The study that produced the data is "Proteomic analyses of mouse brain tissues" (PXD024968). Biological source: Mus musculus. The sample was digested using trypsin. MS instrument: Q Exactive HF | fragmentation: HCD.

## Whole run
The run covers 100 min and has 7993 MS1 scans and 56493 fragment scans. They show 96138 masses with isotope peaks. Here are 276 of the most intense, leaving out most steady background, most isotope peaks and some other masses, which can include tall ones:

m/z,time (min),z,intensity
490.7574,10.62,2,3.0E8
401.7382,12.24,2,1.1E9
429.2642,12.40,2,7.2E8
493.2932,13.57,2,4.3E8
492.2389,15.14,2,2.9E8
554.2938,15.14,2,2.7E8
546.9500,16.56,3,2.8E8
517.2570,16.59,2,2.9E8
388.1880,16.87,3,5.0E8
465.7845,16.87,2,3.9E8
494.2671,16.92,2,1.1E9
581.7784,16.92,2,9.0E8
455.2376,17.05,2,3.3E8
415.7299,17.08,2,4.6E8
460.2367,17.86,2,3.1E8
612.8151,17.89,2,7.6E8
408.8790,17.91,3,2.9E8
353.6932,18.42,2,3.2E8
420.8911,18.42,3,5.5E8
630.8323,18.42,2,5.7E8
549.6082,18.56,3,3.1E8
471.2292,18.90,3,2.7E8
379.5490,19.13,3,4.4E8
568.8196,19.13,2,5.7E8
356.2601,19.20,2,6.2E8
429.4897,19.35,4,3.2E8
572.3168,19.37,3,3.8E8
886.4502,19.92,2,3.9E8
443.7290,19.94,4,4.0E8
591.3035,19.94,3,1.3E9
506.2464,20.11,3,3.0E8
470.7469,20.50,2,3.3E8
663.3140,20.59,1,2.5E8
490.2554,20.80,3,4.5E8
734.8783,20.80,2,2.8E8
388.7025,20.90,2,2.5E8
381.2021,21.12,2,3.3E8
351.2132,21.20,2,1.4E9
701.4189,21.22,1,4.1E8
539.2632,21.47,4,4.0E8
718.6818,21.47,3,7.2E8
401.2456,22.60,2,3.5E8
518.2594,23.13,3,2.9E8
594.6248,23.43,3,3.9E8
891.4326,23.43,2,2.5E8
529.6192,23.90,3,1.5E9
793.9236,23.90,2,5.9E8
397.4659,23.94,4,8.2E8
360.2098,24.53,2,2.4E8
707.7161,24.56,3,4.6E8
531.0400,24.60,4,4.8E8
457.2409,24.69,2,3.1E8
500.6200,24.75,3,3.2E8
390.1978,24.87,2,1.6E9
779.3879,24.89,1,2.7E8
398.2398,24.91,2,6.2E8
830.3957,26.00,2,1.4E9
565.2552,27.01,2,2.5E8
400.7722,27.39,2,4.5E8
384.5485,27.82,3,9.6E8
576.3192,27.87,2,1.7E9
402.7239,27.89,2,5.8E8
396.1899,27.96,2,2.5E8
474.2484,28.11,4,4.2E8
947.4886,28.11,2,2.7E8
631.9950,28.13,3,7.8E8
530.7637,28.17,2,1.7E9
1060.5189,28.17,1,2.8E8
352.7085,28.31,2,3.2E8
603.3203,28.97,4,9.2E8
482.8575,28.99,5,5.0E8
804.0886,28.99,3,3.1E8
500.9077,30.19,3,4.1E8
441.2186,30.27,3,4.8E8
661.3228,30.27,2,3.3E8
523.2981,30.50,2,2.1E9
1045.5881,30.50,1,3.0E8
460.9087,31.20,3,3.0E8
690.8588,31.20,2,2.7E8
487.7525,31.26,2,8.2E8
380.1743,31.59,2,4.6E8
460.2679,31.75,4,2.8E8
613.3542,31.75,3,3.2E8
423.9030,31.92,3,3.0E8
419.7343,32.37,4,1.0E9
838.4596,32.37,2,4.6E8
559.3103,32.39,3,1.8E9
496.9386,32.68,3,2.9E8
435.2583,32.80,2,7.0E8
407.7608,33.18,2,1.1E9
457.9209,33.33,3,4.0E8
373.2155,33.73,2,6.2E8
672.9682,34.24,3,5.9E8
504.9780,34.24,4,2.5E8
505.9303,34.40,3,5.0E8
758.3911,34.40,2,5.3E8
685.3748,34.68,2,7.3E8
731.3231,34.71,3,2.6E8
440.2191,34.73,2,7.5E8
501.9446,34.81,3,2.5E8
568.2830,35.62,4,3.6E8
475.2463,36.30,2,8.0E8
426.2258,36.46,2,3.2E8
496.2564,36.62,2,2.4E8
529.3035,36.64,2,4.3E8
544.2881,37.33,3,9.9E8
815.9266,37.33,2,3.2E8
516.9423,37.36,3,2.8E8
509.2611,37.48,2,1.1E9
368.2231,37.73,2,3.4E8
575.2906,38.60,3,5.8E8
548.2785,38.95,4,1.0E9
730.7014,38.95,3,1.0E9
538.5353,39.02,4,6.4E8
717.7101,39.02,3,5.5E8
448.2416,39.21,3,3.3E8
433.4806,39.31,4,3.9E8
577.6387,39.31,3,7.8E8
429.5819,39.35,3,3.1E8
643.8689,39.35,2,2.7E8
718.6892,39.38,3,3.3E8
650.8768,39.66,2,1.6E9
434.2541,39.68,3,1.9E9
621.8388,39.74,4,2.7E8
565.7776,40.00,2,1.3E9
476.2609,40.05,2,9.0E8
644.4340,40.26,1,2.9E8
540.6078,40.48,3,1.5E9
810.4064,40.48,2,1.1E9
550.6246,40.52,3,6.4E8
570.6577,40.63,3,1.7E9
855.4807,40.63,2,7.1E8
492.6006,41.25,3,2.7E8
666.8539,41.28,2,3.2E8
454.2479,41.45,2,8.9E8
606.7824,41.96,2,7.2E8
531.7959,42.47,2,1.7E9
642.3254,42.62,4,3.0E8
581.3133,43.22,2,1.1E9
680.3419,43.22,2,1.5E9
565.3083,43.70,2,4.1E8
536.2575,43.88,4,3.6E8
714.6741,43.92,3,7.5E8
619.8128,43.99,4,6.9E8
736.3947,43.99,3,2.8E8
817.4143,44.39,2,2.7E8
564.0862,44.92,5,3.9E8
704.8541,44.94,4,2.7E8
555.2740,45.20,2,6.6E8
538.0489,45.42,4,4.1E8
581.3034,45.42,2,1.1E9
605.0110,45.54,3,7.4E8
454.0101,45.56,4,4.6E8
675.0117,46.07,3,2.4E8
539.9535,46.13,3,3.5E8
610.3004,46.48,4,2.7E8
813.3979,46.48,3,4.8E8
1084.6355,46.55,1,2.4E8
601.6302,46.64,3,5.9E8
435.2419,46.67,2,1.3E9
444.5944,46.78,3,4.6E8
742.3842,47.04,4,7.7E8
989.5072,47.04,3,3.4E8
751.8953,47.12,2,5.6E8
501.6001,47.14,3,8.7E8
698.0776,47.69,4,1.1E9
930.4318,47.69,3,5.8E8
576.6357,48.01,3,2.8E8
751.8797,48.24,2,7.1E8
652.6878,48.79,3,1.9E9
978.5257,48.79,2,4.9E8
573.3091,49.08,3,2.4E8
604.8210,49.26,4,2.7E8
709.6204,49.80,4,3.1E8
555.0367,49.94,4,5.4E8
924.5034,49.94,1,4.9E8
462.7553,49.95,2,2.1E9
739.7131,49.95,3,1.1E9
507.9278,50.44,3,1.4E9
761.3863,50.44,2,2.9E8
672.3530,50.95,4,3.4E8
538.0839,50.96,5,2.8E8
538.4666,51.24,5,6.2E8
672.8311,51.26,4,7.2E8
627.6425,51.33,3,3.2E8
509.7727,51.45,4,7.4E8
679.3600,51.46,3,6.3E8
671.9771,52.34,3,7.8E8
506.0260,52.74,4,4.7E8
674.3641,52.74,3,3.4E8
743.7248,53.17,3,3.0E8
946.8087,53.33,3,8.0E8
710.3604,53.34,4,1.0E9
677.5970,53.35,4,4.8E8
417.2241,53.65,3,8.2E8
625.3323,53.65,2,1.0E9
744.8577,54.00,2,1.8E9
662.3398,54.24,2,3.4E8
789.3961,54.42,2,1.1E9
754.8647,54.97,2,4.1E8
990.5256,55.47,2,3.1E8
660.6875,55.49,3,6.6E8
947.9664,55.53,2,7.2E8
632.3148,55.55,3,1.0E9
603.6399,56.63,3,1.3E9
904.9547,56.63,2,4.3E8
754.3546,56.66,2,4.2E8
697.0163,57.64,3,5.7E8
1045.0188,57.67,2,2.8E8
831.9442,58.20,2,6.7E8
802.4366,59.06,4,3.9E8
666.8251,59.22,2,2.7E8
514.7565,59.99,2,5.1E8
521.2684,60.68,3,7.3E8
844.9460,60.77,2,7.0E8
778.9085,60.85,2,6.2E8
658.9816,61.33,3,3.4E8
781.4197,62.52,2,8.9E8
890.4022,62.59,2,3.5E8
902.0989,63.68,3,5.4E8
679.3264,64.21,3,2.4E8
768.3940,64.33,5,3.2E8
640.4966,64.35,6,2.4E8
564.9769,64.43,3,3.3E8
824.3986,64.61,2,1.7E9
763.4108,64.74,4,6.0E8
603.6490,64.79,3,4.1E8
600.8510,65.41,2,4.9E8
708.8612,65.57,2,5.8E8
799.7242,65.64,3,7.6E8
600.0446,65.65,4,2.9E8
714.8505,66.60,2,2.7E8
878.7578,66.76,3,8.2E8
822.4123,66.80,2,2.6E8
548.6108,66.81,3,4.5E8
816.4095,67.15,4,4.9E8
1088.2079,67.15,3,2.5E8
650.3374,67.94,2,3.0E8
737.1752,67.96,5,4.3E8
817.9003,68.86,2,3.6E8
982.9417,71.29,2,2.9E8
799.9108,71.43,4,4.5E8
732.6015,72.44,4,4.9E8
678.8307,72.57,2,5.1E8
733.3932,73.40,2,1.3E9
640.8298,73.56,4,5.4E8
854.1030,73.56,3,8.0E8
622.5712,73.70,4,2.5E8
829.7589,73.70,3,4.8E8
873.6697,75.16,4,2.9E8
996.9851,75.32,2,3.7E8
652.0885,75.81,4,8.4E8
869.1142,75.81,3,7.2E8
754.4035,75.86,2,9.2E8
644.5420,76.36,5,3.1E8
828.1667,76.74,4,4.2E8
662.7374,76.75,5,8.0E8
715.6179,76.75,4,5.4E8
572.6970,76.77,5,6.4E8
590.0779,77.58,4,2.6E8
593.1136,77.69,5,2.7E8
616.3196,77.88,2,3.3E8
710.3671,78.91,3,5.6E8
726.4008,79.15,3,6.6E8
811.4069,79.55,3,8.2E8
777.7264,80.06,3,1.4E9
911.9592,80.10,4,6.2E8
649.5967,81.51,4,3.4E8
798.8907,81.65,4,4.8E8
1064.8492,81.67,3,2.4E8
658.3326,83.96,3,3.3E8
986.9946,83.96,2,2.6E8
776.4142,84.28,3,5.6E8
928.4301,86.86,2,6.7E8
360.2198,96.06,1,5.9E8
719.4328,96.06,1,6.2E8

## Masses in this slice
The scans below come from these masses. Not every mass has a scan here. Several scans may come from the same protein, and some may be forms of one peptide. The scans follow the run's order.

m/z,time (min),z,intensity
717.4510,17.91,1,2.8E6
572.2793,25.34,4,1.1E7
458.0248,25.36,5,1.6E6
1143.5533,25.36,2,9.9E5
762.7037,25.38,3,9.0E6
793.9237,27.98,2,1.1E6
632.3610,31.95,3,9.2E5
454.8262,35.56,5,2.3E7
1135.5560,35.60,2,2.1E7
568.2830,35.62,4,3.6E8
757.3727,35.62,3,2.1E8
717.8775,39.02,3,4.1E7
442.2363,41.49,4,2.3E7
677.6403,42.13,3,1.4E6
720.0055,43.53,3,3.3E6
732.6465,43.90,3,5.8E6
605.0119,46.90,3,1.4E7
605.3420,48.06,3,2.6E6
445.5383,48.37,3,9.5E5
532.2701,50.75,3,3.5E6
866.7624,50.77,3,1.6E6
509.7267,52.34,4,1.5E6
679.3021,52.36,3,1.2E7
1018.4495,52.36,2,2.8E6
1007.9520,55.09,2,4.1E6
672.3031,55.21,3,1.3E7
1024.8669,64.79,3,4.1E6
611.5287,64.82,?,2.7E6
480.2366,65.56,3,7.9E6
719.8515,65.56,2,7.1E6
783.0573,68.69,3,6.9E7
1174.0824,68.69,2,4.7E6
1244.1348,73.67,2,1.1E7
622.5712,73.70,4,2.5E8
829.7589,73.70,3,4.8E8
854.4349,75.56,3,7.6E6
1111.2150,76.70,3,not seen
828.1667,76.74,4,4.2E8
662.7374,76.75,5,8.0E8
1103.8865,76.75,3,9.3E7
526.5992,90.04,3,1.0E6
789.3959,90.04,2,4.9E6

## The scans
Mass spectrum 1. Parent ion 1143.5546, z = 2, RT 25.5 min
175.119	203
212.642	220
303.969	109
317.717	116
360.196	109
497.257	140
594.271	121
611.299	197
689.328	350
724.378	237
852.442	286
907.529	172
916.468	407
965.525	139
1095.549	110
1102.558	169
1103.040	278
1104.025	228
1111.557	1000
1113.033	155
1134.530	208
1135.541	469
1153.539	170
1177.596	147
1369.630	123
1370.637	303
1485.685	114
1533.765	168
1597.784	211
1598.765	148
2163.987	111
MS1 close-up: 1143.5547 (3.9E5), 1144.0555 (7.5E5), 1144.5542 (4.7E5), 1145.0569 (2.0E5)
Peptide call: KKMEGDLNEM[+15.9949]EIQLNHANR
How sure: 0.99
From: Myosin-4 (Myh4, Q5SX39) (or a close relative)
Peak annotations:
ion	m/z
y1	175.12
y3	360.20
y4	497.26
y5-NH3	594.27
y5	611.30
b6	689.33
y6	724.38
y7	852.44
b8	916.47
y8	965.53
precursor-CH4SO^2	1111.56
precursor-H2O^2	1134.53
y11	1370.64
y13-CH4SO	1533.77
y13	1597.78

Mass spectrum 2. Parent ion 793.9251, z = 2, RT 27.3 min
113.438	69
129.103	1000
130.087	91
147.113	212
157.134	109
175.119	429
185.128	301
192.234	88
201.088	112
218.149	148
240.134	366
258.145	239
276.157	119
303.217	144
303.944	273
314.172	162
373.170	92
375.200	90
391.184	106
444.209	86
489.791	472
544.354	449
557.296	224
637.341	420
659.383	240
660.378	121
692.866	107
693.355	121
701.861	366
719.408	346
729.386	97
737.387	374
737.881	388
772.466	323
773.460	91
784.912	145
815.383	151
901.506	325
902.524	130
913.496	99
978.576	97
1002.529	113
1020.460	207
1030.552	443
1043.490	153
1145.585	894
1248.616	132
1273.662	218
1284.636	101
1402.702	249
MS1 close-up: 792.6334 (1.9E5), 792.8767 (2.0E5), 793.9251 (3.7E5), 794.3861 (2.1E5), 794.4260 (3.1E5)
Peptide call: IAEKDEEIDQLKR
How sure: 0.99
From: Myosin-4 (Myh4, Q5SX39) (or a close relative)
Peak annotations:
ion	m/z
a2	157.13
y1	175.12
b2	185.13
internal AE	201.09
internal EK-H2O	240.13
internal EK	258.15
y2	303.22
b3	314.17
internal EKD	373.17
internal AEKD	444.21
y4	544.35
b5	557.30
y10^2	637.34
y5	659.38
y11-H2O^2	692.87
y11-NH3^2	693.36
y11^2	701.86
y12^2	737.39
y6	772.47
precursor-H2O^2	784.91
b7	815.38
y7	901.51
y8	1030.55
b9	1043.49
y9	1145.59
y10	1273.66
b11	1284.64
y11	1402.70

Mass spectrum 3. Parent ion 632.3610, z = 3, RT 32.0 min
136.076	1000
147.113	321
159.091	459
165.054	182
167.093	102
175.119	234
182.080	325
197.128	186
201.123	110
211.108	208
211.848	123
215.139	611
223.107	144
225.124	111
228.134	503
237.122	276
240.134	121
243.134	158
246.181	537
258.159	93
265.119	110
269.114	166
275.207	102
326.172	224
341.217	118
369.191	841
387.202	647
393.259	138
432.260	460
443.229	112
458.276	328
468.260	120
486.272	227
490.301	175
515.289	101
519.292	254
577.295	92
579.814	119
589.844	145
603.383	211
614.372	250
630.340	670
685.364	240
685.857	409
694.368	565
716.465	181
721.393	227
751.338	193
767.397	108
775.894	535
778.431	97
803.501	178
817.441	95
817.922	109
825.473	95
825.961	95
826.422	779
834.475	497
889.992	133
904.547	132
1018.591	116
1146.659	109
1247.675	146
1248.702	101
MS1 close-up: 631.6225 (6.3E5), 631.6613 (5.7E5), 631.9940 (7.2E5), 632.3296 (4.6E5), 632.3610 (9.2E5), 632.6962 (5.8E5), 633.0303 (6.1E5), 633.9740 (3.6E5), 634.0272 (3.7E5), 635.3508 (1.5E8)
Peptide call: VQLLH[+57.0215]TQNTSLINTKK
How sure: 0.75
From: Myosin-4 (Myh4, Q5SX39) (or a close relative), if the peptide is right
Peak annotations:
ion	m/z
y1	147.11
b2-NH3	211.11
b2	228.13
y2	275.21
b3	341.22
y4	490.30
y5	603.38
y6	716.47
y12^2	721.39
y7	803.50
y14-H2O^2	825.47
y14-NH3^2	825.96
y14^2	834.48
y15-NH3^2	889.99
y8	904.55
y9	1018.59
y10	1146.66

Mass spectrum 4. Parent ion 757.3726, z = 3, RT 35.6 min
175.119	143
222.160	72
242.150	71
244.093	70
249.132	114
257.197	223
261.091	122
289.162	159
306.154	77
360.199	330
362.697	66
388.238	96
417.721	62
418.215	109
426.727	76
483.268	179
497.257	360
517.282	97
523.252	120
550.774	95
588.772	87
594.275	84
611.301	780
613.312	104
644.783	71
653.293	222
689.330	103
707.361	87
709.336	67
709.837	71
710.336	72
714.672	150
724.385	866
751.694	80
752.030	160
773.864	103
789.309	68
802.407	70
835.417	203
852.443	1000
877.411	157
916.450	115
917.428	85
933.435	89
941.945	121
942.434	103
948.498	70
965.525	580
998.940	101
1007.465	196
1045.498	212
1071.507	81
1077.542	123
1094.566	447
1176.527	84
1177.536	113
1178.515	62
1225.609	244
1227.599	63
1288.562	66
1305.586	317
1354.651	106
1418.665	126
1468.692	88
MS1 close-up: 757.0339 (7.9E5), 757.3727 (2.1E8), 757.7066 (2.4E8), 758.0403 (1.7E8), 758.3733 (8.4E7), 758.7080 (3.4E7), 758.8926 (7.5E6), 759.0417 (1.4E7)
Relative to scan 1, the neutral mass is about 16.00 Da lighter. Shared peaks include that scan's b8, y1, y3, y4, y5, y6, y7 and y8. Moved by the same mass: scan 1's y11 to 1354.65.
Peptide call: KKMEGDLNEMEIQLNHANR
How sure: 0.99
From: Myosin-4 (Myh4, Q5SX39) (or a close relative)
Peak annotations:
ion	m/z
y1	175.12
internal IQ	242.15
internal NE	244.09
y4^2	249.13
b2	257.20
internal ME	261.09
y2	289.16
y5^2	306.15
y3	360.20
y6^2	362.70
b3	388.24
y7-NH3^2	418.22
y7^2	426.73
y8^2	483.27
y4	497.26
b4	517.28
b9^2	523.25
b10^2	588.77
y5-NH3	594.28
y5	611.30
y10^2	613.31
b11-NH3^2	644.78
b11^2	653.29
b6	689.33
y6-NH3	707.36
b12^2	709.84
b12^2 M+1	710.34
y18^3	714.67
y6	724.39
precursor-NH3^3	751.69
precursor-NH3^3 M+1	752.03
b13^2	773.86
b7	802.41
y7-NH3	835.42
y7	852.44
y15^2	877.41
b8	916.45
y16-NH3^2	933.44
y16^2	941.95
y8-NH3	948.50
y8	965.53
y17-NH3^2	998.94
y17^2	1007.47
b9	1045.50
y18^2	1071.51
y9-NH3	1077.54
y9	1094.57
b10	1176.53
b10 M+1	1177.54
y10	1225.61
b11-NH3	1288.56
b11	1305.59
y11	1354.65
b12	1418.67
y12	1468.69

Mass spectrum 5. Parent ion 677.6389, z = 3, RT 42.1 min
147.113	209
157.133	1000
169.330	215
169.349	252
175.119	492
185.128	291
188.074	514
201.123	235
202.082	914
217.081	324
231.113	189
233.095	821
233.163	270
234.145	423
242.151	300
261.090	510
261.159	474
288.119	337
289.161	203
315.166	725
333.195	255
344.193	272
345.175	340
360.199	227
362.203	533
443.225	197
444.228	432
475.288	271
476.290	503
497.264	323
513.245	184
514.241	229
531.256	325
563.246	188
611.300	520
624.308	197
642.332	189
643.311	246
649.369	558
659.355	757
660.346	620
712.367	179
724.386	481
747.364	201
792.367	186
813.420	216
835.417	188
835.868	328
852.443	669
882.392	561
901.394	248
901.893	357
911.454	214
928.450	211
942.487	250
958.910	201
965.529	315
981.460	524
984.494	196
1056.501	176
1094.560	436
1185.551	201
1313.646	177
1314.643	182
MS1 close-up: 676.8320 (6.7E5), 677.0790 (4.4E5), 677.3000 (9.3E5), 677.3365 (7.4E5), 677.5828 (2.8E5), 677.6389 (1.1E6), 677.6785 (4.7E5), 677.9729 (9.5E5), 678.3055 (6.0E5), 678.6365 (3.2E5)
Peptide call: MEGDLNEM[+15.9949]EIQLNHANR isolated at M+1
How sure: 0.75
Other contenders: MEGDLN[+0.9840]EM[+15.9949]EIQLNHANR, probability 0.10
A deamidated peptide is hard to tell from a heavier isotope of the unmodified one.
From: Myosin-4 (Myh4, Q5SX39) (or a close relative)
Peak annotations (best match):
ion	m/z
y1	175.12
a2	233.10
b2	261.09
y2	289.16
y3	360.20
y5	611.30
y6	724.39
y7-NH3	835.42
b14^2	835.87
y7	852.44
y8	965.53
y9	1094.56

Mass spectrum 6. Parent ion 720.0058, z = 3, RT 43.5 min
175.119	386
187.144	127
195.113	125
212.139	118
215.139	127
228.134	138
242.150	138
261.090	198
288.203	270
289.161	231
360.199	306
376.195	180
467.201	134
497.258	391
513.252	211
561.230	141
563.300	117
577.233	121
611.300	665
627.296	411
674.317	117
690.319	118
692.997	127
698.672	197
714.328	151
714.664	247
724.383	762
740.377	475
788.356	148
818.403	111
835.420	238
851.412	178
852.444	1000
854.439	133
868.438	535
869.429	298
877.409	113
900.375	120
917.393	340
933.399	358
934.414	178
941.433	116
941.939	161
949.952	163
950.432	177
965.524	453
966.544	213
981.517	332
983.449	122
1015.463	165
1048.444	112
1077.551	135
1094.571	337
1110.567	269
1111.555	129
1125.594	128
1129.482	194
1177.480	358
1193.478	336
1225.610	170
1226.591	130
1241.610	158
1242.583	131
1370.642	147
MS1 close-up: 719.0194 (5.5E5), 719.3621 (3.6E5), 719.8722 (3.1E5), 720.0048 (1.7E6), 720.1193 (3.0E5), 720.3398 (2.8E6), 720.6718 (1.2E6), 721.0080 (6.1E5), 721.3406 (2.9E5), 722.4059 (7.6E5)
Peptide call: KM[+15.9949]EGDLNEMEIQLNHANR
How sure: 0.50
Other contenders: KMEGDLNEMEIQLNHSNR, probability 0.20
From: Myosin-4 (Myh4, Q5SX39) (or a close relative), if the peptide is right
Peak annotations (best match):
ion	m/z
y1	175.12
b2-CH4SO	212.14
internal LN	228.13
internal IQ	242.15
internal EM	261.09
y2	289.16
y3	360.20
b8^2	467.20
y4	497.26
b5	577.23
y5	611.30
b6	690.32
precursor-CH4SO^3	698.67
precursor-NH3^3	714.33
precursor-NH3^3 M+1	714.66
y6	724.38
y7-NH3	835.42
y7	852.44
b8	933.40
y16^2	941.94
y8	965.52
b17-H2O^2	983.45
y17^2	1015.46
y9-NH3	1077.55
y9	1094.57
b10-CH4SO	1129.48
b10	1193.48
y10	1225.61

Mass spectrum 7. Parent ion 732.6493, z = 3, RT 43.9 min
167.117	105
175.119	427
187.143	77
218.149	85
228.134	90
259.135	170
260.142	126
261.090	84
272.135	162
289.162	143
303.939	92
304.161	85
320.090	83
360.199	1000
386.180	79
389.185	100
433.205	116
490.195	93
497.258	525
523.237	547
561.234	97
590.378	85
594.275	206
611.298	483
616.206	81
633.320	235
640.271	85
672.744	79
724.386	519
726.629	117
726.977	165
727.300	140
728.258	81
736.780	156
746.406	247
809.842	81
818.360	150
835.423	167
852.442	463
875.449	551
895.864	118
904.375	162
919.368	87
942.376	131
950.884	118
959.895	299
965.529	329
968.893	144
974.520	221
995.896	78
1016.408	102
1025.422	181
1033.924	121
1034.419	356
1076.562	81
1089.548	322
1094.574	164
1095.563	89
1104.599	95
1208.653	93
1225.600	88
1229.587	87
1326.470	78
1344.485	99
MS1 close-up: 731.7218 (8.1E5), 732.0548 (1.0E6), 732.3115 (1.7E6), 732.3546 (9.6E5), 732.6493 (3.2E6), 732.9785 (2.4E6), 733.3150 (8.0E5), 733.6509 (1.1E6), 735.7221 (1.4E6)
Compared with scan 1, this peptide measures about 90.17 Da lighter. Shared peaks include that scan's y1, y3, y4, y5, y6, y7 and y8.
Peptide call: KMEGDLNEM[+15.9949]EIQLNHANR with a calcium ion in place of two protons (+37.947 Da) (unlocalised)
How sure: 0.90
From: Myosin-4 (Myh4, Q5SX39) (or a close relative)
Peak annotations:
ion	m/z
y1	175.12
internal LN	228.13
b2	260.14
internal ME	261.09
y2-NH3	272.14
y2	289.16
y3	360.20
b3	389.19
y4	497.26
b5	561.23
y5-NH3	594.28
y5	611.30
b10^2	616.21
y10^2	640.27
y6	724.39
precursor-NH3^3	726.98
b12^2	736.78
y13-NH3^2	809.84
y13^2	818.36
y7-NH3	835.42
y7	852.44
y15-NH3^2	895.86
y15^2	904.38
y16-H2O^2	959.90
y8	965.53
y16^2	968.89
y17-H2O^2	1025.42
y17^2	1034.42

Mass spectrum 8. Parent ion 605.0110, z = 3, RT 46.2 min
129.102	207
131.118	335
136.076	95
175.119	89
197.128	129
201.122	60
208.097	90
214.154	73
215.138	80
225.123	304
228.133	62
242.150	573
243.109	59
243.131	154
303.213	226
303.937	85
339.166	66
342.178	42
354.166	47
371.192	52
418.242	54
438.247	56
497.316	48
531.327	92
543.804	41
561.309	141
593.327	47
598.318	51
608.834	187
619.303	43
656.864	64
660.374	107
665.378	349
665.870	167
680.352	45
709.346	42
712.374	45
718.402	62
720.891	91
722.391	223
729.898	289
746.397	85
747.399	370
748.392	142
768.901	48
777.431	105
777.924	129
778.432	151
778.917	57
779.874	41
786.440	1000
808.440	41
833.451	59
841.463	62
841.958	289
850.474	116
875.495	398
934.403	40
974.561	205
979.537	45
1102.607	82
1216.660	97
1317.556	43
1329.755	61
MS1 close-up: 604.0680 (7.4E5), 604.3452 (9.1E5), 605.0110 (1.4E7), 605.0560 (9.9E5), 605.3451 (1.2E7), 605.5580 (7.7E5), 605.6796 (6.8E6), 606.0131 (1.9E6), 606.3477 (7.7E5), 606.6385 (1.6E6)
Peptide call: IQLELNQVKSEIDRK
How sure: 0.99
From: Myosin-4 (Myh4, Q5SX39) (or a close relative)
Peak annotations:
ion	m/z
y1-H2O	129.10
a2	214.15
b2-NH3	225.12
internal LN	228.13
b2	242.15
internal NQ	243.11
y2	303.21
internal NQV	342.18
internal QLE	371.19
y3	418.24
y7^2	438.25
y4	531.33
y10^2	608.83
y11-NH3^2	656.86
y5	660.37
y11^2	665.38
y12-H2O^2	720.89
y12^2	729.90
y6	747.40
y13-H2O^2	777.43
y13-NH3^2	777.92
y13-NH3^2 M+1	778.43
y13^2	786.44
y14-H2O^2	841.46
y14-NH3^2	841.96
y14^2	850.47
y7	875.50
y8	974.56
y9	1102.61
y10	1216.66
y11	1329.76

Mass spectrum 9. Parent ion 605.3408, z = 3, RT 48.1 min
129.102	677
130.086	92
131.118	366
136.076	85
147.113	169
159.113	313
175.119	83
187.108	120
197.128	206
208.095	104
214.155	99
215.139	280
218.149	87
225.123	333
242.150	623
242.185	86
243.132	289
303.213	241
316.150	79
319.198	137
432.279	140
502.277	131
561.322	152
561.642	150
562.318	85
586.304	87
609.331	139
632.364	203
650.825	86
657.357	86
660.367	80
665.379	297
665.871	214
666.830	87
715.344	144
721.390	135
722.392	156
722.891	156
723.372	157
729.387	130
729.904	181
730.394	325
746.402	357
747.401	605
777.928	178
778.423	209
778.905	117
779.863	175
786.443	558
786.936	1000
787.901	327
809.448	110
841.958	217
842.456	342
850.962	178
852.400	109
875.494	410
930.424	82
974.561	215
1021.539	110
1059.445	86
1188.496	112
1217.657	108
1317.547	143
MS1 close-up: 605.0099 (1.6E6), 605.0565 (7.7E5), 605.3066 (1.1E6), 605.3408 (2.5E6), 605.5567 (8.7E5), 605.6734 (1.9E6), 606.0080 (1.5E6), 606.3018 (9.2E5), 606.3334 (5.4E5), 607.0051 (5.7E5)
Relative to scan 8, the neutral mass is about 0.99 Da heavier. Recurring here: scan 8's b2, y2, y5, y6, y7 and y8. Moved by the same mass, divided by the ion's charge: scan 8's y10 to 1217.66, y10^2 to 609.33, y11^2 to 665.87, y12^2 to 730.39, y13^2 to 786.94.
Peptide call: IQLELN[+0.9840]QVKSEIDRK
How sure: 0.70
Other contenders: IQLELNQ[+0.9840]VKSEIDRK, probability 0.25
The fragments leave the site open.
From: Myosin-4 (Myh4, Q5SX39) (or a close relative)
Peak annotations (best match):
ion	m/z
y1-H2O	129.10
y1-NH3	130.09
y1	147.11
a2	214.16
internal LE-CO	215.14
b2-NH3	225.12
b2	242.15
internal LE	243.13
y2	303.21
y10^2	609.33
y11-NH3^2	657.36
y5	660.37
y11^2	665.87
y12-H2O^2	721.39
y6-H2O	729.39
y12^2	730.39
y6	747.40
y13-H2O^2	777.93
y13-NH3^2	778.42
y13^2	786.94
y14-H2O^2	841.96
y14-NH3^2	842.46
y14^2	850.96
y7	875.49
y8	974.56
y10	1217.66

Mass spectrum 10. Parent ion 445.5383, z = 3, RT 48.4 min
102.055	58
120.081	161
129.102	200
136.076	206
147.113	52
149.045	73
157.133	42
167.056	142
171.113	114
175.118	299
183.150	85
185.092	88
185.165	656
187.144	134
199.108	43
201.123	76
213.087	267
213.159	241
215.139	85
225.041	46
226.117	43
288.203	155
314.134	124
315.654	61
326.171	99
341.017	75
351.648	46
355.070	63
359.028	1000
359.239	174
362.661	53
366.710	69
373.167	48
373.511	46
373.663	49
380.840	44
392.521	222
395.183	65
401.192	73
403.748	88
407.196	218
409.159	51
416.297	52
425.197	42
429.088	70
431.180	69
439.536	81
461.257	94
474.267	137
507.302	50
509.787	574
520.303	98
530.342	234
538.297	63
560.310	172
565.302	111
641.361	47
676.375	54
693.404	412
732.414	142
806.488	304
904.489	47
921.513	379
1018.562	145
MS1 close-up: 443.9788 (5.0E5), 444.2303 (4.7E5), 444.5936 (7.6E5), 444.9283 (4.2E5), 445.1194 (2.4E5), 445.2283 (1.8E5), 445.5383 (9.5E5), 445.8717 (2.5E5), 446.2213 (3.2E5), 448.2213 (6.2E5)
Peptide call: DTQLHLDDALR with a calcium ion in place of two protons (+37.947 Da) (unlocalised)
How sure: 0.40
From: Myosin-4 (Myh4, Q5SX39) (or a close relative), if the peptide is right
Peak annotations:
ion	m/z
y1	175.12
y2	288.20
y3	359.24
b6^2	373.66
b7^2	431.18
precursor-H2O^3	439.54
y4	474.27

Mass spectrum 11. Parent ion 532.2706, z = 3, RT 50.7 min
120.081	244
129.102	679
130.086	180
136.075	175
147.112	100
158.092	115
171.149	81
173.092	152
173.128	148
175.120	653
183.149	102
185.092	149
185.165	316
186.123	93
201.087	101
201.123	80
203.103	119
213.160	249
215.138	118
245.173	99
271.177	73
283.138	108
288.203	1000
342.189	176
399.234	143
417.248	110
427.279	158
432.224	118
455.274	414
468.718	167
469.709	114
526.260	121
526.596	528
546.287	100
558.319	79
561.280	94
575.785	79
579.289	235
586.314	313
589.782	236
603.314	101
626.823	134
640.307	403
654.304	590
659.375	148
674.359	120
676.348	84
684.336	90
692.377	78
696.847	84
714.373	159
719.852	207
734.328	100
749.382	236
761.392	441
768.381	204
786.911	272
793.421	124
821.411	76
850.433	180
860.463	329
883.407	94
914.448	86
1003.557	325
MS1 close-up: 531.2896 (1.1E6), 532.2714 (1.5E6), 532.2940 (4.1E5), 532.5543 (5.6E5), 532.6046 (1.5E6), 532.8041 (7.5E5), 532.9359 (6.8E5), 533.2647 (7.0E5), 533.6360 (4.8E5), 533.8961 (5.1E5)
Peptide call: RANLMQAEIEELR plus a sodium ion in place of a proton (+21.982 Da), site not determined
How sure: 0.90
From: Myosin-4 (Myh4, Q5SX39)
Peak annotations:
ion	m/z
y1-NH3	158.09
y1	175.12
y2-NH3	271.18
y2	288.20
b3	342.19
y3-H2O	399.23
y3	417.25
a4	427.28
b4	455.27
b8^2	468.72
precursor-NH3^3	526.60
y4	546.29
a5	558.32
b5	586.31
b10^2	589.78
b11^2	654.30
y5	659.38
y11^2	684.34
b6	714.37
y12^2	719.85
b7-NH3	768.38

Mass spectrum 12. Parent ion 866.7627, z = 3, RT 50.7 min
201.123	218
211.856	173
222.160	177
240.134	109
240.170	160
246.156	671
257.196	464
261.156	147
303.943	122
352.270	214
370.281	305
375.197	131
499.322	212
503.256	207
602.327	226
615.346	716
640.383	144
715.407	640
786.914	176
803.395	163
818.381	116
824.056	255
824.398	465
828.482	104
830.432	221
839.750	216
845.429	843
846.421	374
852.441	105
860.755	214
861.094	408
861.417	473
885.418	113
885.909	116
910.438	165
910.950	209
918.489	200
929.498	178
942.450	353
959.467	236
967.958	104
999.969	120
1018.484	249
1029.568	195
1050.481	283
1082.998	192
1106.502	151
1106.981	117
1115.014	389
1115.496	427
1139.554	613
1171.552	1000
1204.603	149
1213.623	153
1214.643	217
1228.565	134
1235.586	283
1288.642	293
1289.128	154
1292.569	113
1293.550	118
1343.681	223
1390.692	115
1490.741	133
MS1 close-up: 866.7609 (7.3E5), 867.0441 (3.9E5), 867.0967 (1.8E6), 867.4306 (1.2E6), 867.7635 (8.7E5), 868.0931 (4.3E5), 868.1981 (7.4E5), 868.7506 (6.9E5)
Peptide call: KKLETDISQIQGEM[+15.9949]EDIVQEAR + a sodium ion in place of a proton (+21.982 Da) (site open)
How sure: 0.90
From: Myosin-4 (Myh4, Q5SX39) (or a close relative)
Peak annotations:
ion	m/z
internal IS	201.12
b2-NH3	240.17
y2	246.16
b2	257.20
b3-H2O	352.27
b3	370.28
y3	375.20
b4	499.32
y4	503.26
y5	602.33
b6	715.41
b7	828.48
y7	830.43
precursor-CH4SO^3	845.43
precursor-H2O^3	860.76
precursor-NH3^3	861.09
y15^2	885.91
b16^2	942.45
y8	959.47
y17-CH4SO^2	967.96
y17^2	999.97
y18-CH4SO^2	1018.48
y18^2	1050.48
y19-CH4SO^2	1083.00
y9	1106.50
y19^2	1115.01
y20^2	1171.55
y21^2	1235.59

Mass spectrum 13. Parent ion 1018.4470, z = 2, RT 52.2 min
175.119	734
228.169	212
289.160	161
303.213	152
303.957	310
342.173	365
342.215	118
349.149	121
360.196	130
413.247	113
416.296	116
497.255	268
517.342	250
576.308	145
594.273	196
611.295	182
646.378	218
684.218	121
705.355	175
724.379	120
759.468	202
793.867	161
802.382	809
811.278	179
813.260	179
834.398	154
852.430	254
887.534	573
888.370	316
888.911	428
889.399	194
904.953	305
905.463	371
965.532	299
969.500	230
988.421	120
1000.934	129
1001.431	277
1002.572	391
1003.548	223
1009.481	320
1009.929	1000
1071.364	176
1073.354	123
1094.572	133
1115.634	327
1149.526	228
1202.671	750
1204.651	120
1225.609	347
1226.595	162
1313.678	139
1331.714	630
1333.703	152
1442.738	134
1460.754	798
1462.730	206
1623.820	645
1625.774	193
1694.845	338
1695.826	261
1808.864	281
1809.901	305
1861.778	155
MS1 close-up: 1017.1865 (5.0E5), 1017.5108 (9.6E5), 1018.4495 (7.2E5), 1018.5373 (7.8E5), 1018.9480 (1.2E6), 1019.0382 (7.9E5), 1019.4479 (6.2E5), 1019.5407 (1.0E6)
Against scan 4, this peptide measures about 234.22 Da lighter. Shared peaks include that scan's y3, y4, y5, y6, y7, y8, y9 and y10. Shifted by that mass: scan 4's b9 to 811.28 (b7 here), b11 to 1071.36 (b9 here).
Peptide call: MEGDLNEMEIQLNHANR with a sodium ion in place of a proton (+21.982 Da) (unlocalised)
How sure: 0.90
From: Myosin-4 (Myh4, Q5SX39) (or a close relative)
Peak annotations:
ion	m/z
y1	175.12
y2	289.16
y3	360.20
y4	497.26
y5-NH3	594.27
y5	611.30
y6	724.38
b7	811.28
y7	852.43
y8	965.53
precursor-NH3^2	1009.93
b9	1071.36
y9	1094.57
y10	1225.61
b16	1861.78

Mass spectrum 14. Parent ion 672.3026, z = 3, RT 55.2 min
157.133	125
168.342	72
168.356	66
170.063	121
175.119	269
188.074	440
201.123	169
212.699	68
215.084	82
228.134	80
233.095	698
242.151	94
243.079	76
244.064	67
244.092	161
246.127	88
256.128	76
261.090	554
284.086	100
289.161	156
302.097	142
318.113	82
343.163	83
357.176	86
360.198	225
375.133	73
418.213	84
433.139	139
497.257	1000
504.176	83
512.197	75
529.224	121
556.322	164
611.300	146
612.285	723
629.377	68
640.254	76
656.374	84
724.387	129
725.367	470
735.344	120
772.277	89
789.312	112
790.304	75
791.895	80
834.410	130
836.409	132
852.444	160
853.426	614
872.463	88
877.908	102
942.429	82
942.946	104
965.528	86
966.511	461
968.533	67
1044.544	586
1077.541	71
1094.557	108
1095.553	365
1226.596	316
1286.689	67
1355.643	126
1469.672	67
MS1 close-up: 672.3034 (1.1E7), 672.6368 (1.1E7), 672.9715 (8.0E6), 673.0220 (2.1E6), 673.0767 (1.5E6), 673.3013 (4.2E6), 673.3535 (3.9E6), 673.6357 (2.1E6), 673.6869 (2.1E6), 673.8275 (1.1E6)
Compared with scan 13, the neutral mass is about 20.99 Da lighter. The peaks in common include that scan's y1, y2, y3 and y4.
Peptide call: MEGDLNEMEIQLN[+0.9840]HANR
How sure: 0.95
From: Myosin-4 (Myh4, Q5SX39) (or a close relative)
Peak annotations:
ion	m/z
y1	175.12
internal LN	228.13
a2	233.10
internal IQ	242.15
b2-H2O	243.08
internal NE	244.09
b2	261.09
internal EGD-H2O	284.09
y2	289.16
internal EGD	302.10
b3	318.11
internal DLN	343.16
internal LNE	357.18
y3	360.20
internal NEM	375.13
b4	433.14
y4	497.26
internal NEME	504.18
y5	612.29
y6	725.37
y12^2	735.34
b7-NH3	772.28
b7	789.31
y7	853.43
y15^2	877.91
y16^2	942.43
y8	966.51
y9-H2O	1077.54
y9	1095.55
y10	1226.60
y11	1355.64
y12	1469.67

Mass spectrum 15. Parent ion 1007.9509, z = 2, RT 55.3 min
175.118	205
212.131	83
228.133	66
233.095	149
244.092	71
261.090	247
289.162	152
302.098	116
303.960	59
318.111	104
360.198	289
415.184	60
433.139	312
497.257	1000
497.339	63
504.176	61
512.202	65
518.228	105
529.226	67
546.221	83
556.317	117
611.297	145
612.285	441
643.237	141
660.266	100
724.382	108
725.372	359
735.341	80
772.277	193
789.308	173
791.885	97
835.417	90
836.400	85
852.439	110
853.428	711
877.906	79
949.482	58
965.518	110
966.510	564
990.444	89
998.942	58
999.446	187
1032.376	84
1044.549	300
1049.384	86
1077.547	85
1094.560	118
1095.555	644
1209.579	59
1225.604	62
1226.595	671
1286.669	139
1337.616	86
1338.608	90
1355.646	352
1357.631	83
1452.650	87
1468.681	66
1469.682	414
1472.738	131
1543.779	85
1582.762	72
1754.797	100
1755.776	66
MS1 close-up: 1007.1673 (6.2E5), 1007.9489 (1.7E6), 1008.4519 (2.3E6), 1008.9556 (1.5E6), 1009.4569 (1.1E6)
The same neutral mass as scan 14, at another charge and at about the same time. The peaks in common include scan 14's y7, y8, y9, y10, y11, y12, y12^2 and y15^2.
Peptide call: MEGDLNEMEIQLN[+0.9840]HANR
How sure: 0.95
From: Myosin-4 (Myh4, Q5SX39) (or a close relative)
Peak annotations:
ion	m/z
y1	175.12
internal LN	228.13
a2	233.10
internal NE	244.09
b2	261.09
y2	289.16
internal EGD	302.10
b3	318.11
y3	360.20
internal EGDL	415.18
b4	433.14
y4	497.26
internal NEME	504.18
a5	518.23
b5	546.22
y5	612.29
b6-NH3	643.24
b6	660.27
y6	725.37
y12^2	735.34
b7-NH3	772.28
b7	789.31
y13^2	791.89
y7-NH3	836.40
y7	853.43
y15^2	877.91
y8-NH3	949.48
y8	966.51
precursor-H2O^2	998.94
precursor-NH3^2	999.45
b9-NH3	1032.38
b9	1049.38
y9-H2O	1077.55
y9	1095.56
y10-NH3	1209.58
y10	1226.60
y11-H2O	1337.62
y11-NH3	1338.61
y11	1355.65
y12-NH3	1452.65
y12	1469.68
y13	1582.76
y15	1754.80

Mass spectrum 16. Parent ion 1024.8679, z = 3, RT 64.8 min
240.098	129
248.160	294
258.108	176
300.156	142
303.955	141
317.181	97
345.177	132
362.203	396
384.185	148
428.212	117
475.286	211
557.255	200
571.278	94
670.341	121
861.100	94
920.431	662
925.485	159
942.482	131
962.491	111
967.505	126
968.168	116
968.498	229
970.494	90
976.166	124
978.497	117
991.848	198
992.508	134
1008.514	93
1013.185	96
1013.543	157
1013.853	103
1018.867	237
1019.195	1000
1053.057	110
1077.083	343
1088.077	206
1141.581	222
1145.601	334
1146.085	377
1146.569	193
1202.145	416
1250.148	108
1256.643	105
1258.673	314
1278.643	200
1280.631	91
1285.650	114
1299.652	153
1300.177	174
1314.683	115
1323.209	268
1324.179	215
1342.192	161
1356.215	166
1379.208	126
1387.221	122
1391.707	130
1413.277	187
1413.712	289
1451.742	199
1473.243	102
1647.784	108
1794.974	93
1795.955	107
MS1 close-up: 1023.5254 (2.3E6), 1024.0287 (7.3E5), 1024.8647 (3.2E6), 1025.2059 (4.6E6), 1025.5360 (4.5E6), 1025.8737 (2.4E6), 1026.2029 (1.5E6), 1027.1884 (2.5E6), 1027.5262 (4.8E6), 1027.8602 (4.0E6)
Peptide call: not identified

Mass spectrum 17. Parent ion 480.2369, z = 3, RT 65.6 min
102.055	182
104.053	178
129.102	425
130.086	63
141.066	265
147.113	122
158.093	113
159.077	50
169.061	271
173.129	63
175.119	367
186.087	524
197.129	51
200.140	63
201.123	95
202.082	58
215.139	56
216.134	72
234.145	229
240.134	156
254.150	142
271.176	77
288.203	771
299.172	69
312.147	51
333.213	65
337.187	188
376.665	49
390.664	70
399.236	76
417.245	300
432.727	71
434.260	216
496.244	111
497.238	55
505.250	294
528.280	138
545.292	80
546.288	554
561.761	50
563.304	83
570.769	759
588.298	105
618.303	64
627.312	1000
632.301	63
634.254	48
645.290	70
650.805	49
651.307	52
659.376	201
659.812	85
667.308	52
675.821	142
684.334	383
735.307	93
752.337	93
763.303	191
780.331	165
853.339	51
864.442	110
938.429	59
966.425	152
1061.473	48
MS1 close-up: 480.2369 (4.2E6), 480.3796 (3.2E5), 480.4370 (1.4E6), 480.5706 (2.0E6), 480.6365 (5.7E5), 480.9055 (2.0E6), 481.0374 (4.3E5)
Relative to scan 11, this peptide measures about 156.10 Da lighter. The peaks in common include scan 11's y1, y2, y3, y4, y5 and y11^2. Shifted by that mass: that scan's b3 to 186.09 (b2 here), b4 to 299.17 (b3 here).
Peptide call: ANLMQAEIEELR + a sodium ion in place of a proton (+21.982 Da) (site open)
How sure: 0.90
From: Myosin-4 (Myh4, Q5SX39)
Peak annotations:
ion	m/z
immonium E	102.06
immonium M	104.05
a2	158.09
b2-NH3	169.06
y1	175.12
b2	186.09
a3	271.18
y2	288.20
b3	299.17
y3-H2O	399.24
y3	417.25
y8-H2O^2	496.24
y8^2	505.25
y4-H2O	528.28
y4	546.29
y9-H2O^2	561.76
y9^2	570.77
y10-H2O^2	618.30
y10^2	627.31
y5	659.38
y11-NH3^2	675.82
y11^2	684.33
a7	752.34
b7-NH3	763.30
b7	780.33

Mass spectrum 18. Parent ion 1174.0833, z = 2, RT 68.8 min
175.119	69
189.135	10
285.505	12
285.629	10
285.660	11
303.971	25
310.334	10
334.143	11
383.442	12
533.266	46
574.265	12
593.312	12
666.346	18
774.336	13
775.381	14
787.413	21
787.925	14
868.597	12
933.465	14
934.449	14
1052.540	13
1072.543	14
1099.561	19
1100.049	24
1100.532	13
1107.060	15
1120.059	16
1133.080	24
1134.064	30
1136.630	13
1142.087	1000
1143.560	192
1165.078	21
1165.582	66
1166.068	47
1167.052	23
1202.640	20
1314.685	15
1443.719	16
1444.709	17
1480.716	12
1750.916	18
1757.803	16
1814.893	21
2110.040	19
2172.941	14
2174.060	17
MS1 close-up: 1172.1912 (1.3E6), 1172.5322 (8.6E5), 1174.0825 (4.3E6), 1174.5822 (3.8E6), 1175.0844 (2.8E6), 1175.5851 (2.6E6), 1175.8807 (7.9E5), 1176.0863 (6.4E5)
Peptide call: ANLM[+15.9949]QAEIEELRASLEQTER
How sure: 0.90
From: Myosin-4 (Myh4, Q5SX39)
Peak annotations:
ion	m/z
y1	175.12
y4	533.27
b5	574.27
y10-NH3^2	593.31
y11^2	666.35
b7	774.34
y6	775.38
y13^2	787.41
y8	933.47
y9-NH3	1072.54
precursor-H2O^2	1165.08
precursor-NH3^2	1165.58
y10	1202.64
y11-NH3	1314.69
y12-NH3	1443.72
b16	1814.89

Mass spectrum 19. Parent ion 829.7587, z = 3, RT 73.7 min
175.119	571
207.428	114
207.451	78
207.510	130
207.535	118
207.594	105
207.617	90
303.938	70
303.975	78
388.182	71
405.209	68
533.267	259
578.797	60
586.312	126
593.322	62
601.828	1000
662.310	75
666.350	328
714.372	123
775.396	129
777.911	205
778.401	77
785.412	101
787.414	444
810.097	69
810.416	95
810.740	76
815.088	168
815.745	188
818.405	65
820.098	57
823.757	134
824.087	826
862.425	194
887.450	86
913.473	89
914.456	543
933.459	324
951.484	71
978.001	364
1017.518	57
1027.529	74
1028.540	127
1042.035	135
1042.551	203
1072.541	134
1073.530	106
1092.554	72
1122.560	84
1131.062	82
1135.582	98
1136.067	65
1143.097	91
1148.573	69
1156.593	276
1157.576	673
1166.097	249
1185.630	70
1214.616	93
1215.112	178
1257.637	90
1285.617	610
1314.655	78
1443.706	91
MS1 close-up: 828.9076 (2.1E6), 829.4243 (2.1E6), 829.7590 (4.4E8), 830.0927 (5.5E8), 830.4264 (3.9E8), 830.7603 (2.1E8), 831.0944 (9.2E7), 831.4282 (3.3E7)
Relative to scan 18, this peptide measures about 140.10 Da heavier. The peaks in common include that scan's y1, y4, y6, y8, y11^2 and y13^2. Shifted by that mass: that scan's b5 to 714.37 (b6 here), b7 to 914.46 (b8 here).
Peptide call: RANLMQAEIEELRASLEQTER
How sure: 0.99
From: Myosin-4 (Myh4, Q5SX39)
Peak annotations:
ion	m/z
y1	175.12
y3-NH3	388.18
y3	405.21
y4	533.27
b10^2	578.80
b5	586.31
y10-NH3^2	593.32
y10^2	601.83
y5	662.31
y11^2	666.35
b6	714.37
y6	775.40
b13^2	777.91
y13-H2O^2	778.40
b7	785.41
y13^2	787.41
precursor-H2O^3	823.76
precursor-NH3^3	824.09
y7	862.43
y15^2	887.45
b16^2	913.47
b8	914.46
y8	933.46
y16^2	951.48
b17^2	978.00
b9	1027.53
b18^2	1042.04
y9-NH3	1072.54
y18^2	1073.53
b19^2	1092.55
b20-NH3^2	1148.57
b10	1156.59
y20-NH3^2	1157.58
y20^2	1166.10
y10-NH3	1185.63
b11	1285.62
y11-NH3	1314.66
y12-NH3	1443.71

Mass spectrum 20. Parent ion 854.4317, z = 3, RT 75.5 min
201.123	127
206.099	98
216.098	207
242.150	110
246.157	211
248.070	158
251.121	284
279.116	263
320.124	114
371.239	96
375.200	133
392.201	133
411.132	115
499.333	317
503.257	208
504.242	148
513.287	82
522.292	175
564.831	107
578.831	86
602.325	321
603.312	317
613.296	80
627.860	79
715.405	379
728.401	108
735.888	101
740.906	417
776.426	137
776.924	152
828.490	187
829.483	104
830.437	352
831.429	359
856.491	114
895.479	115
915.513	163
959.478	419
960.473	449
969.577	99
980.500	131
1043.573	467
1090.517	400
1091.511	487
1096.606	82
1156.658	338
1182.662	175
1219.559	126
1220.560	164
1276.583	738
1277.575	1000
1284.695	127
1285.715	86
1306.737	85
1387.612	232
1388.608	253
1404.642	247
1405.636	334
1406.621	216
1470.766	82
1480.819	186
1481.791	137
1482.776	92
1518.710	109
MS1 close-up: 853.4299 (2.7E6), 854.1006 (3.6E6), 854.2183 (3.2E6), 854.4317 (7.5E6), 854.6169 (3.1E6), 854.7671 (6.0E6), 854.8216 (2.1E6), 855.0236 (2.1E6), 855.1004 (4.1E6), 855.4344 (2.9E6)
Peptide call: KKLETDISQIQGEMEDIVQ[+0.9840]EAR
How sure: 0.45
Other contenders: KKLETDISQIQGEMEDIVQEAR isolated at M+1, probability 0.20; KKLETDISQIQ[+0.9840]GEMEDIVQEAR, probability 0.20
From: Myosin-4 (Myh4, Q5SX39) (or a close relative)
Peak annotations (best match):
ion	m/z
internal IS	201.12
internal SQ	216.10
internal QI	242.15
y2	246.16
y3	375.20
b4	499.33
y4	504.24
b9-H2O^2	513.29
b9^2	522.29
b10^2	578.83
y5	603.31
b6	715.41
b13^2	735.89
b7	828.49
y7	831.43
b8	915.51
y8	960.47
b9	1043.57
y9	1091.51
b10	1156.66
y10	1220.56
y11	1277.58
b11	1284.70
y12-H2O	1387.61
y12-NH3	1388.61
y12	1405.64
b13	1470.77
y13	1518.71

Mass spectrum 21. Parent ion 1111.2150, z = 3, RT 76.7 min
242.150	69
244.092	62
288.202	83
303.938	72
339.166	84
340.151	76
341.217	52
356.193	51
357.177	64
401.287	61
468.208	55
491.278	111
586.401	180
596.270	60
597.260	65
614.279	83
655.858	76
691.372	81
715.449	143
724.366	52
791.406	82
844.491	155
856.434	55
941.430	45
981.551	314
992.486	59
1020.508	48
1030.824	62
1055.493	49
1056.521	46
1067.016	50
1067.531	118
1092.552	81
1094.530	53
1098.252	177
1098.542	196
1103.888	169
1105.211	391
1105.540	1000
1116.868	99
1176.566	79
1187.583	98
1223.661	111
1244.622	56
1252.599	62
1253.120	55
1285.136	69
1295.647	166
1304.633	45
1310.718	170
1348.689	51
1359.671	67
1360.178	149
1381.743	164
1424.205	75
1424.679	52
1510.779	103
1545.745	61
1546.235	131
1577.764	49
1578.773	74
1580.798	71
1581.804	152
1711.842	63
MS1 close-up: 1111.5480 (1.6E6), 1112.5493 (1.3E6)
Peptide call: unknown

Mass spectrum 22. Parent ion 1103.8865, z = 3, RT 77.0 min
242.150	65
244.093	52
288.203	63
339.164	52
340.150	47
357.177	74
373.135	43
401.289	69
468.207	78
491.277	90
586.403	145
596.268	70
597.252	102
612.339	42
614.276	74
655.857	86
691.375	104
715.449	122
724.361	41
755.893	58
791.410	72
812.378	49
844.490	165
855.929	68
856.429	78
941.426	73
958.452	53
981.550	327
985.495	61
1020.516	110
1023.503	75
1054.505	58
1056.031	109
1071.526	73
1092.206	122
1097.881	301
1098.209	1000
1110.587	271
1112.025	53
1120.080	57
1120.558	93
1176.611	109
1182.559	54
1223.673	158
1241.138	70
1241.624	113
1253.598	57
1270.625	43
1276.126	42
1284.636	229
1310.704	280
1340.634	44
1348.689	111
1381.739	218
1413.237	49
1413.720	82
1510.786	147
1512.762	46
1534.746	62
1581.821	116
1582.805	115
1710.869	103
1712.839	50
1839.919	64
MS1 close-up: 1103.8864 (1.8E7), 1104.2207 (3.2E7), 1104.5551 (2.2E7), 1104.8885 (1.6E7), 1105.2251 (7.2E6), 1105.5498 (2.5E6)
Peptide call: QIDQEKSELQASLEEAEASLEHEEGKILR
How sure: 0.99
From: Myosin-4 (Myh4, Q5SX39)
Peak annotations:
ion	m/z
b2	242.15
internal DQ	244.09
y2	288.20
b3-H2O	339.16
b3-NH3	340.15
b3	357.18
internal DQE	373.14
y3	401.29
b4-NH3	468.21
y8^2	491.28
y5	586.40
b5-H2O	596.27
b5-NH3	597.25
y10^2	612.34
b5	614.28
y11^2	655.86
y12^2	691.38
y6	715.45
b6-H2O	724.36
y13^2	755.89
y14^2	791.41
b7-NH3	812.38
y7	844.49
y15^2	855.93
y15^2 M+1	856.43
b8-NH3	941.43
b8	958.45
y8	981.55
y18^2	1020.52
y27^3	1023.50
b9-NH3	1054.51
y19^2	1056.03
b9	1071.53
precursor-H2O^3	1097.88
precursor-NH3^3	1098.21
y9	1110.59
y20^2	1120.08
y21^2	1176.61
b10-NH3	1182.56
y10	1223.67
y22^2	1241.14
b11-NH3	1253.60
b11	1270.63
y23-NH3^2	1276.13
y23^2	1284.64
y11	1310.70
b12-NH3	1340.63
y24^2	1348.69
y12	1381.74
y13	1510.79
y27^2	1534.75
y14	1581.82
y28-NH3^2	1582.81
y15	1710.87
y16	1839.92

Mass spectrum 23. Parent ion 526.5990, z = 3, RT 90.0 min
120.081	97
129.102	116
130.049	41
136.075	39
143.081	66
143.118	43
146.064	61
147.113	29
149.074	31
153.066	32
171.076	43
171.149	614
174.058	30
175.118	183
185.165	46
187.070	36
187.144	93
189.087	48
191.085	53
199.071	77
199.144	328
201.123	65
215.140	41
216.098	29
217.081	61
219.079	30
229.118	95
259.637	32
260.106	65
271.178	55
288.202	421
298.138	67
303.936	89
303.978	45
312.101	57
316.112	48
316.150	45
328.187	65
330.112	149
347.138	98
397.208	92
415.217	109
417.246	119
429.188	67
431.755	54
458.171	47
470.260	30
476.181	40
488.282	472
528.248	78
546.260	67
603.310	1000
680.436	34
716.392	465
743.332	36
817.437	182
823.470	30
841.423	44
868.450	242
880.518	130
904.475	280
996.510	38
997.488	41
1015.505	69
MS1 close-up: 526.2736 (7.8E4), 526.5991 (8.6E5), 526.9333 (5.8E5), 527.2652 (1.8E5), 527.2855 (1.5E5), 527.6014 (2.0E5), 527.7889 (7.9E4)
Peptide call: VVESMQSTLDAEIR
How sure: 0.99
From: Myosin-4 (Myh4, Q5SX39) (or a close relative)
Peak annotations:
ion	m/z
internal ST-H2O	171.08
a2	171.15
y1	175.12
internal DA	187.07
internal TL-CO	187.14
internal ST	189.09
internal SM-CO	191.09
internal ES-H2O	199.07
b2	199.14
internal VE-CO	201.12
internal TL	215.14
internal QS	216.10
internal ES	217.08
internal SM	219.08
internal VE	229.12
internal MQ	260.11
y2-NH3	271.18
y2	288.20
internal VES-H2O	298.14
internal DAE	316.11
internal VES	316.15
b3	328.19
internal SMQ	347.14
b4-H2O	397.21
b4	415.22
y3	417.25
internal ESMQ	476.18
y4	488.28
b5-H2O	528.25
b5	546.26
y5	603.31
y6	716.39
b7-H2O	743.33
y7	817.44
y8	904.48
y9-NH3	1015.51

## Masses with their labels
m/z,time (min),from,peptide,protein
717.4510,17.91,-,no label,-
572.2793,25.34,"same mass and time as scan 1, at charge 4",KKMEGDLNEM[+15.9949]EIQLNHANR,Myh4 (or a close relative)
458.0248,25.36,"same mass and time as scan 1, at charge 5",KKMEGDLNEM[+15.9949]EIQLNHANR,Myh4 (or a close relative)
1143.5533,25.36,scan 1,KKMEGDLNEM[+15.9949]EIQLNHANR,Myh4 (or a close relative)
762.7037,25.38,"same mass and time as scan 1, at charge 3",KKMEGDLNEM[+15.9949]EIQLNHANR,Myh4 (or a close relative)
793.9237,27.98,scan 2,IAEKDEEIDQLKR,Myh4 (or a close relative)
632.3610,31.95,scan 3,VQLLH[+57.0215]TQNTSLINTKK (uncertain),"Myh4 (or a close relative), if the peptide is right"
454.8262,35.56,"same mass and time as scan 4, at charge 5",KKMEGDLNEMEIQLNHANR,Myh4 (or a close relative)
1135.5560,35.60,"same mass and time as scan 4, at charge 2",KKMEGDLNEMEIQLNHANR,Myh4 (or a close relative)
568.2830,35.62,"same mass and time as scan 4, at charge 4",KKMEGDLNEMEIQLNHANR,Myh4 (or a close relative)
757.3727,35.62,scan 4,KKMEGDLNEMEIQLNHANR,Myh4 (or a close relative)
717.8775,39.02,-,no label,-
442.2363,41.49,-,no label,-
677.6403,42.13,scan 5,MEGDLNEM[+15.9949]EIQLNHANR isolated at M+1 (uncertain),Myh4 (or a close relative)
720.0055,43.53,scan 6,KM[+15.9949]EGDLNEMEIQLNHANR (only a guess),"Myh4 (or a close relative), if the peptide is right"
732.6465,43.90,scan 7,"KMEGDLNEM[+15.9949]EIQLNHANR and a calcium ion in place of two protons (+37.947 Da), position not fixed by the fragments",Myh4 (or a close relative)
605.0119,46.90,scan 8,IQLELNQVKSEIDRK,Myh4 (or a close relative)
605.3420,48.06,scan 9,IQLELN[+0.9840]QVKSEIDRK (site uncertain),Myh4 (or a close relative)
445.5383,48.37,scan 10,DTQLHLDDALR with a calcium ion in place of two protons (+37.947 Da); the site is not settled (only a guess),"Myh4 (or a close relative), if the peptide is right"
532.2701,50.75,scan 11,RANLMQAEIEELR + a sodium ion in place of a proton (+21.982 Da) (site open),Myh4
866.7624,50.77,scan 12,KKLETDISQIQGEM[+15.9949]EDIVQEAR + a sodium ion in place of a proton (+21.982 Da) (site open),Myh4 (or a close relative)
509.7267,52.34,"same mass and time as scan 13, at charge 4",MEGDLNEMEIQLNHANR + a sodium ion in place of a proton (+21.982 Da) (site open),Myh4 (or a close relative)
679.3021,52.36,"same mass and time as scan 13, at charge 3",MEGDLNEMEIQLNHANR with a sodium ion in place of a proton (+21.982 Da) (unlocalised),Myh4 (or a close relative)
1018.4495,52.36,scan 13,"MEGDLNEMEIQLNHANR plus a sodium ion in place of a proton (+21.982 Da), site not determined",Myh4 (or a close relative)
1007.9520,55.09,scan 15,MEGDLNEMEIQLN[+0.9840]HANR,Myh4 (or a close relative)
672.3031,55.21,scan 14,MEGDLNEMEIQLN[+0.9840]HANR,Myh4 (or a close relative)
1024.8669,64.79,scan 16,no label,-
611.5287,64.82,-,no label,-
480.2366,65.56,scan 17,"ANLMQAEIEELR and a sodium ion in place of a proton (+21.982 Da), position not fixed by the fragments",Myh4
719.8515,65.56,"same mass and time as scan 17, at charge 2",ANLMQAEIEELR + a sodium ion in place of a proton (+21.982 Da) (site open),Myh4
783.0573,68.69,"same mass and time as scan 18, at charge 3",ANLM[+15.9949]QAEIEELRASLEQTER,Myh4
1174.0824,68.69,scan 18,ANLM[+15.9949]QAEIEELRASLEQTER,Myh4
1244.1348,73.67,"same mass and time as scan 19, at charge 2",RANLMQAEIEELRASLEQTER,Myh4
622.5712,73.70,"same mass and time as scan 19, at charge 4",RANLMQAEIEELRASLEQTER,Myh4
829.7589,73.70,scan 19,RANLMQAEIEELRASLEQTER,Myh4
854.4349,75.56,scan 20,KKLETDISQIQGEMEDIVQ[+0.9840]EAR (modification uncertain),Myh4 (or a close relative)
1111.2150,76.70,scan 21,no label,-
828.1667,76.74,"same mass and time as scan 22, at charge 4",QIDQEKSELQASLEEAEASLEHEEGKILR,Myh4
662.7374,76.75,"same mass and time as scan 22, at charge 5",QIDQEKSELQASLEEAEASLEHEEGKILR,Myh4
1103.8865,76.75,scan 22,QIDQEKSELQASLEEAEASLEHEEGKILR,Myh4
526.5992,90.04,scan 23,VVESMQSTLDAEIR,Myh4 (or a close relative)
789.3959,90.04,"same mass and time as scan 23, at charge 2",VVESMQSTLDAEIR,Myh4 (or a close relative)

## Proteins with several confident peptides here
- Scans 1, 2, 4, 5, 7, 8, 9, 11, 12, 13, 14, 15, 17, 18, 19, 20, 22 and 23: 12 peptides of Myosin-4 (Myh4, Q5SX39). These scans cover residues 1536-1592, 1597-1610, 1620-1638, 1681-1701 and 1732-1753 of its 1939 residues. 7 of the peptides could also come from a close relative. Scans 3, 6 and 10 may belong here too.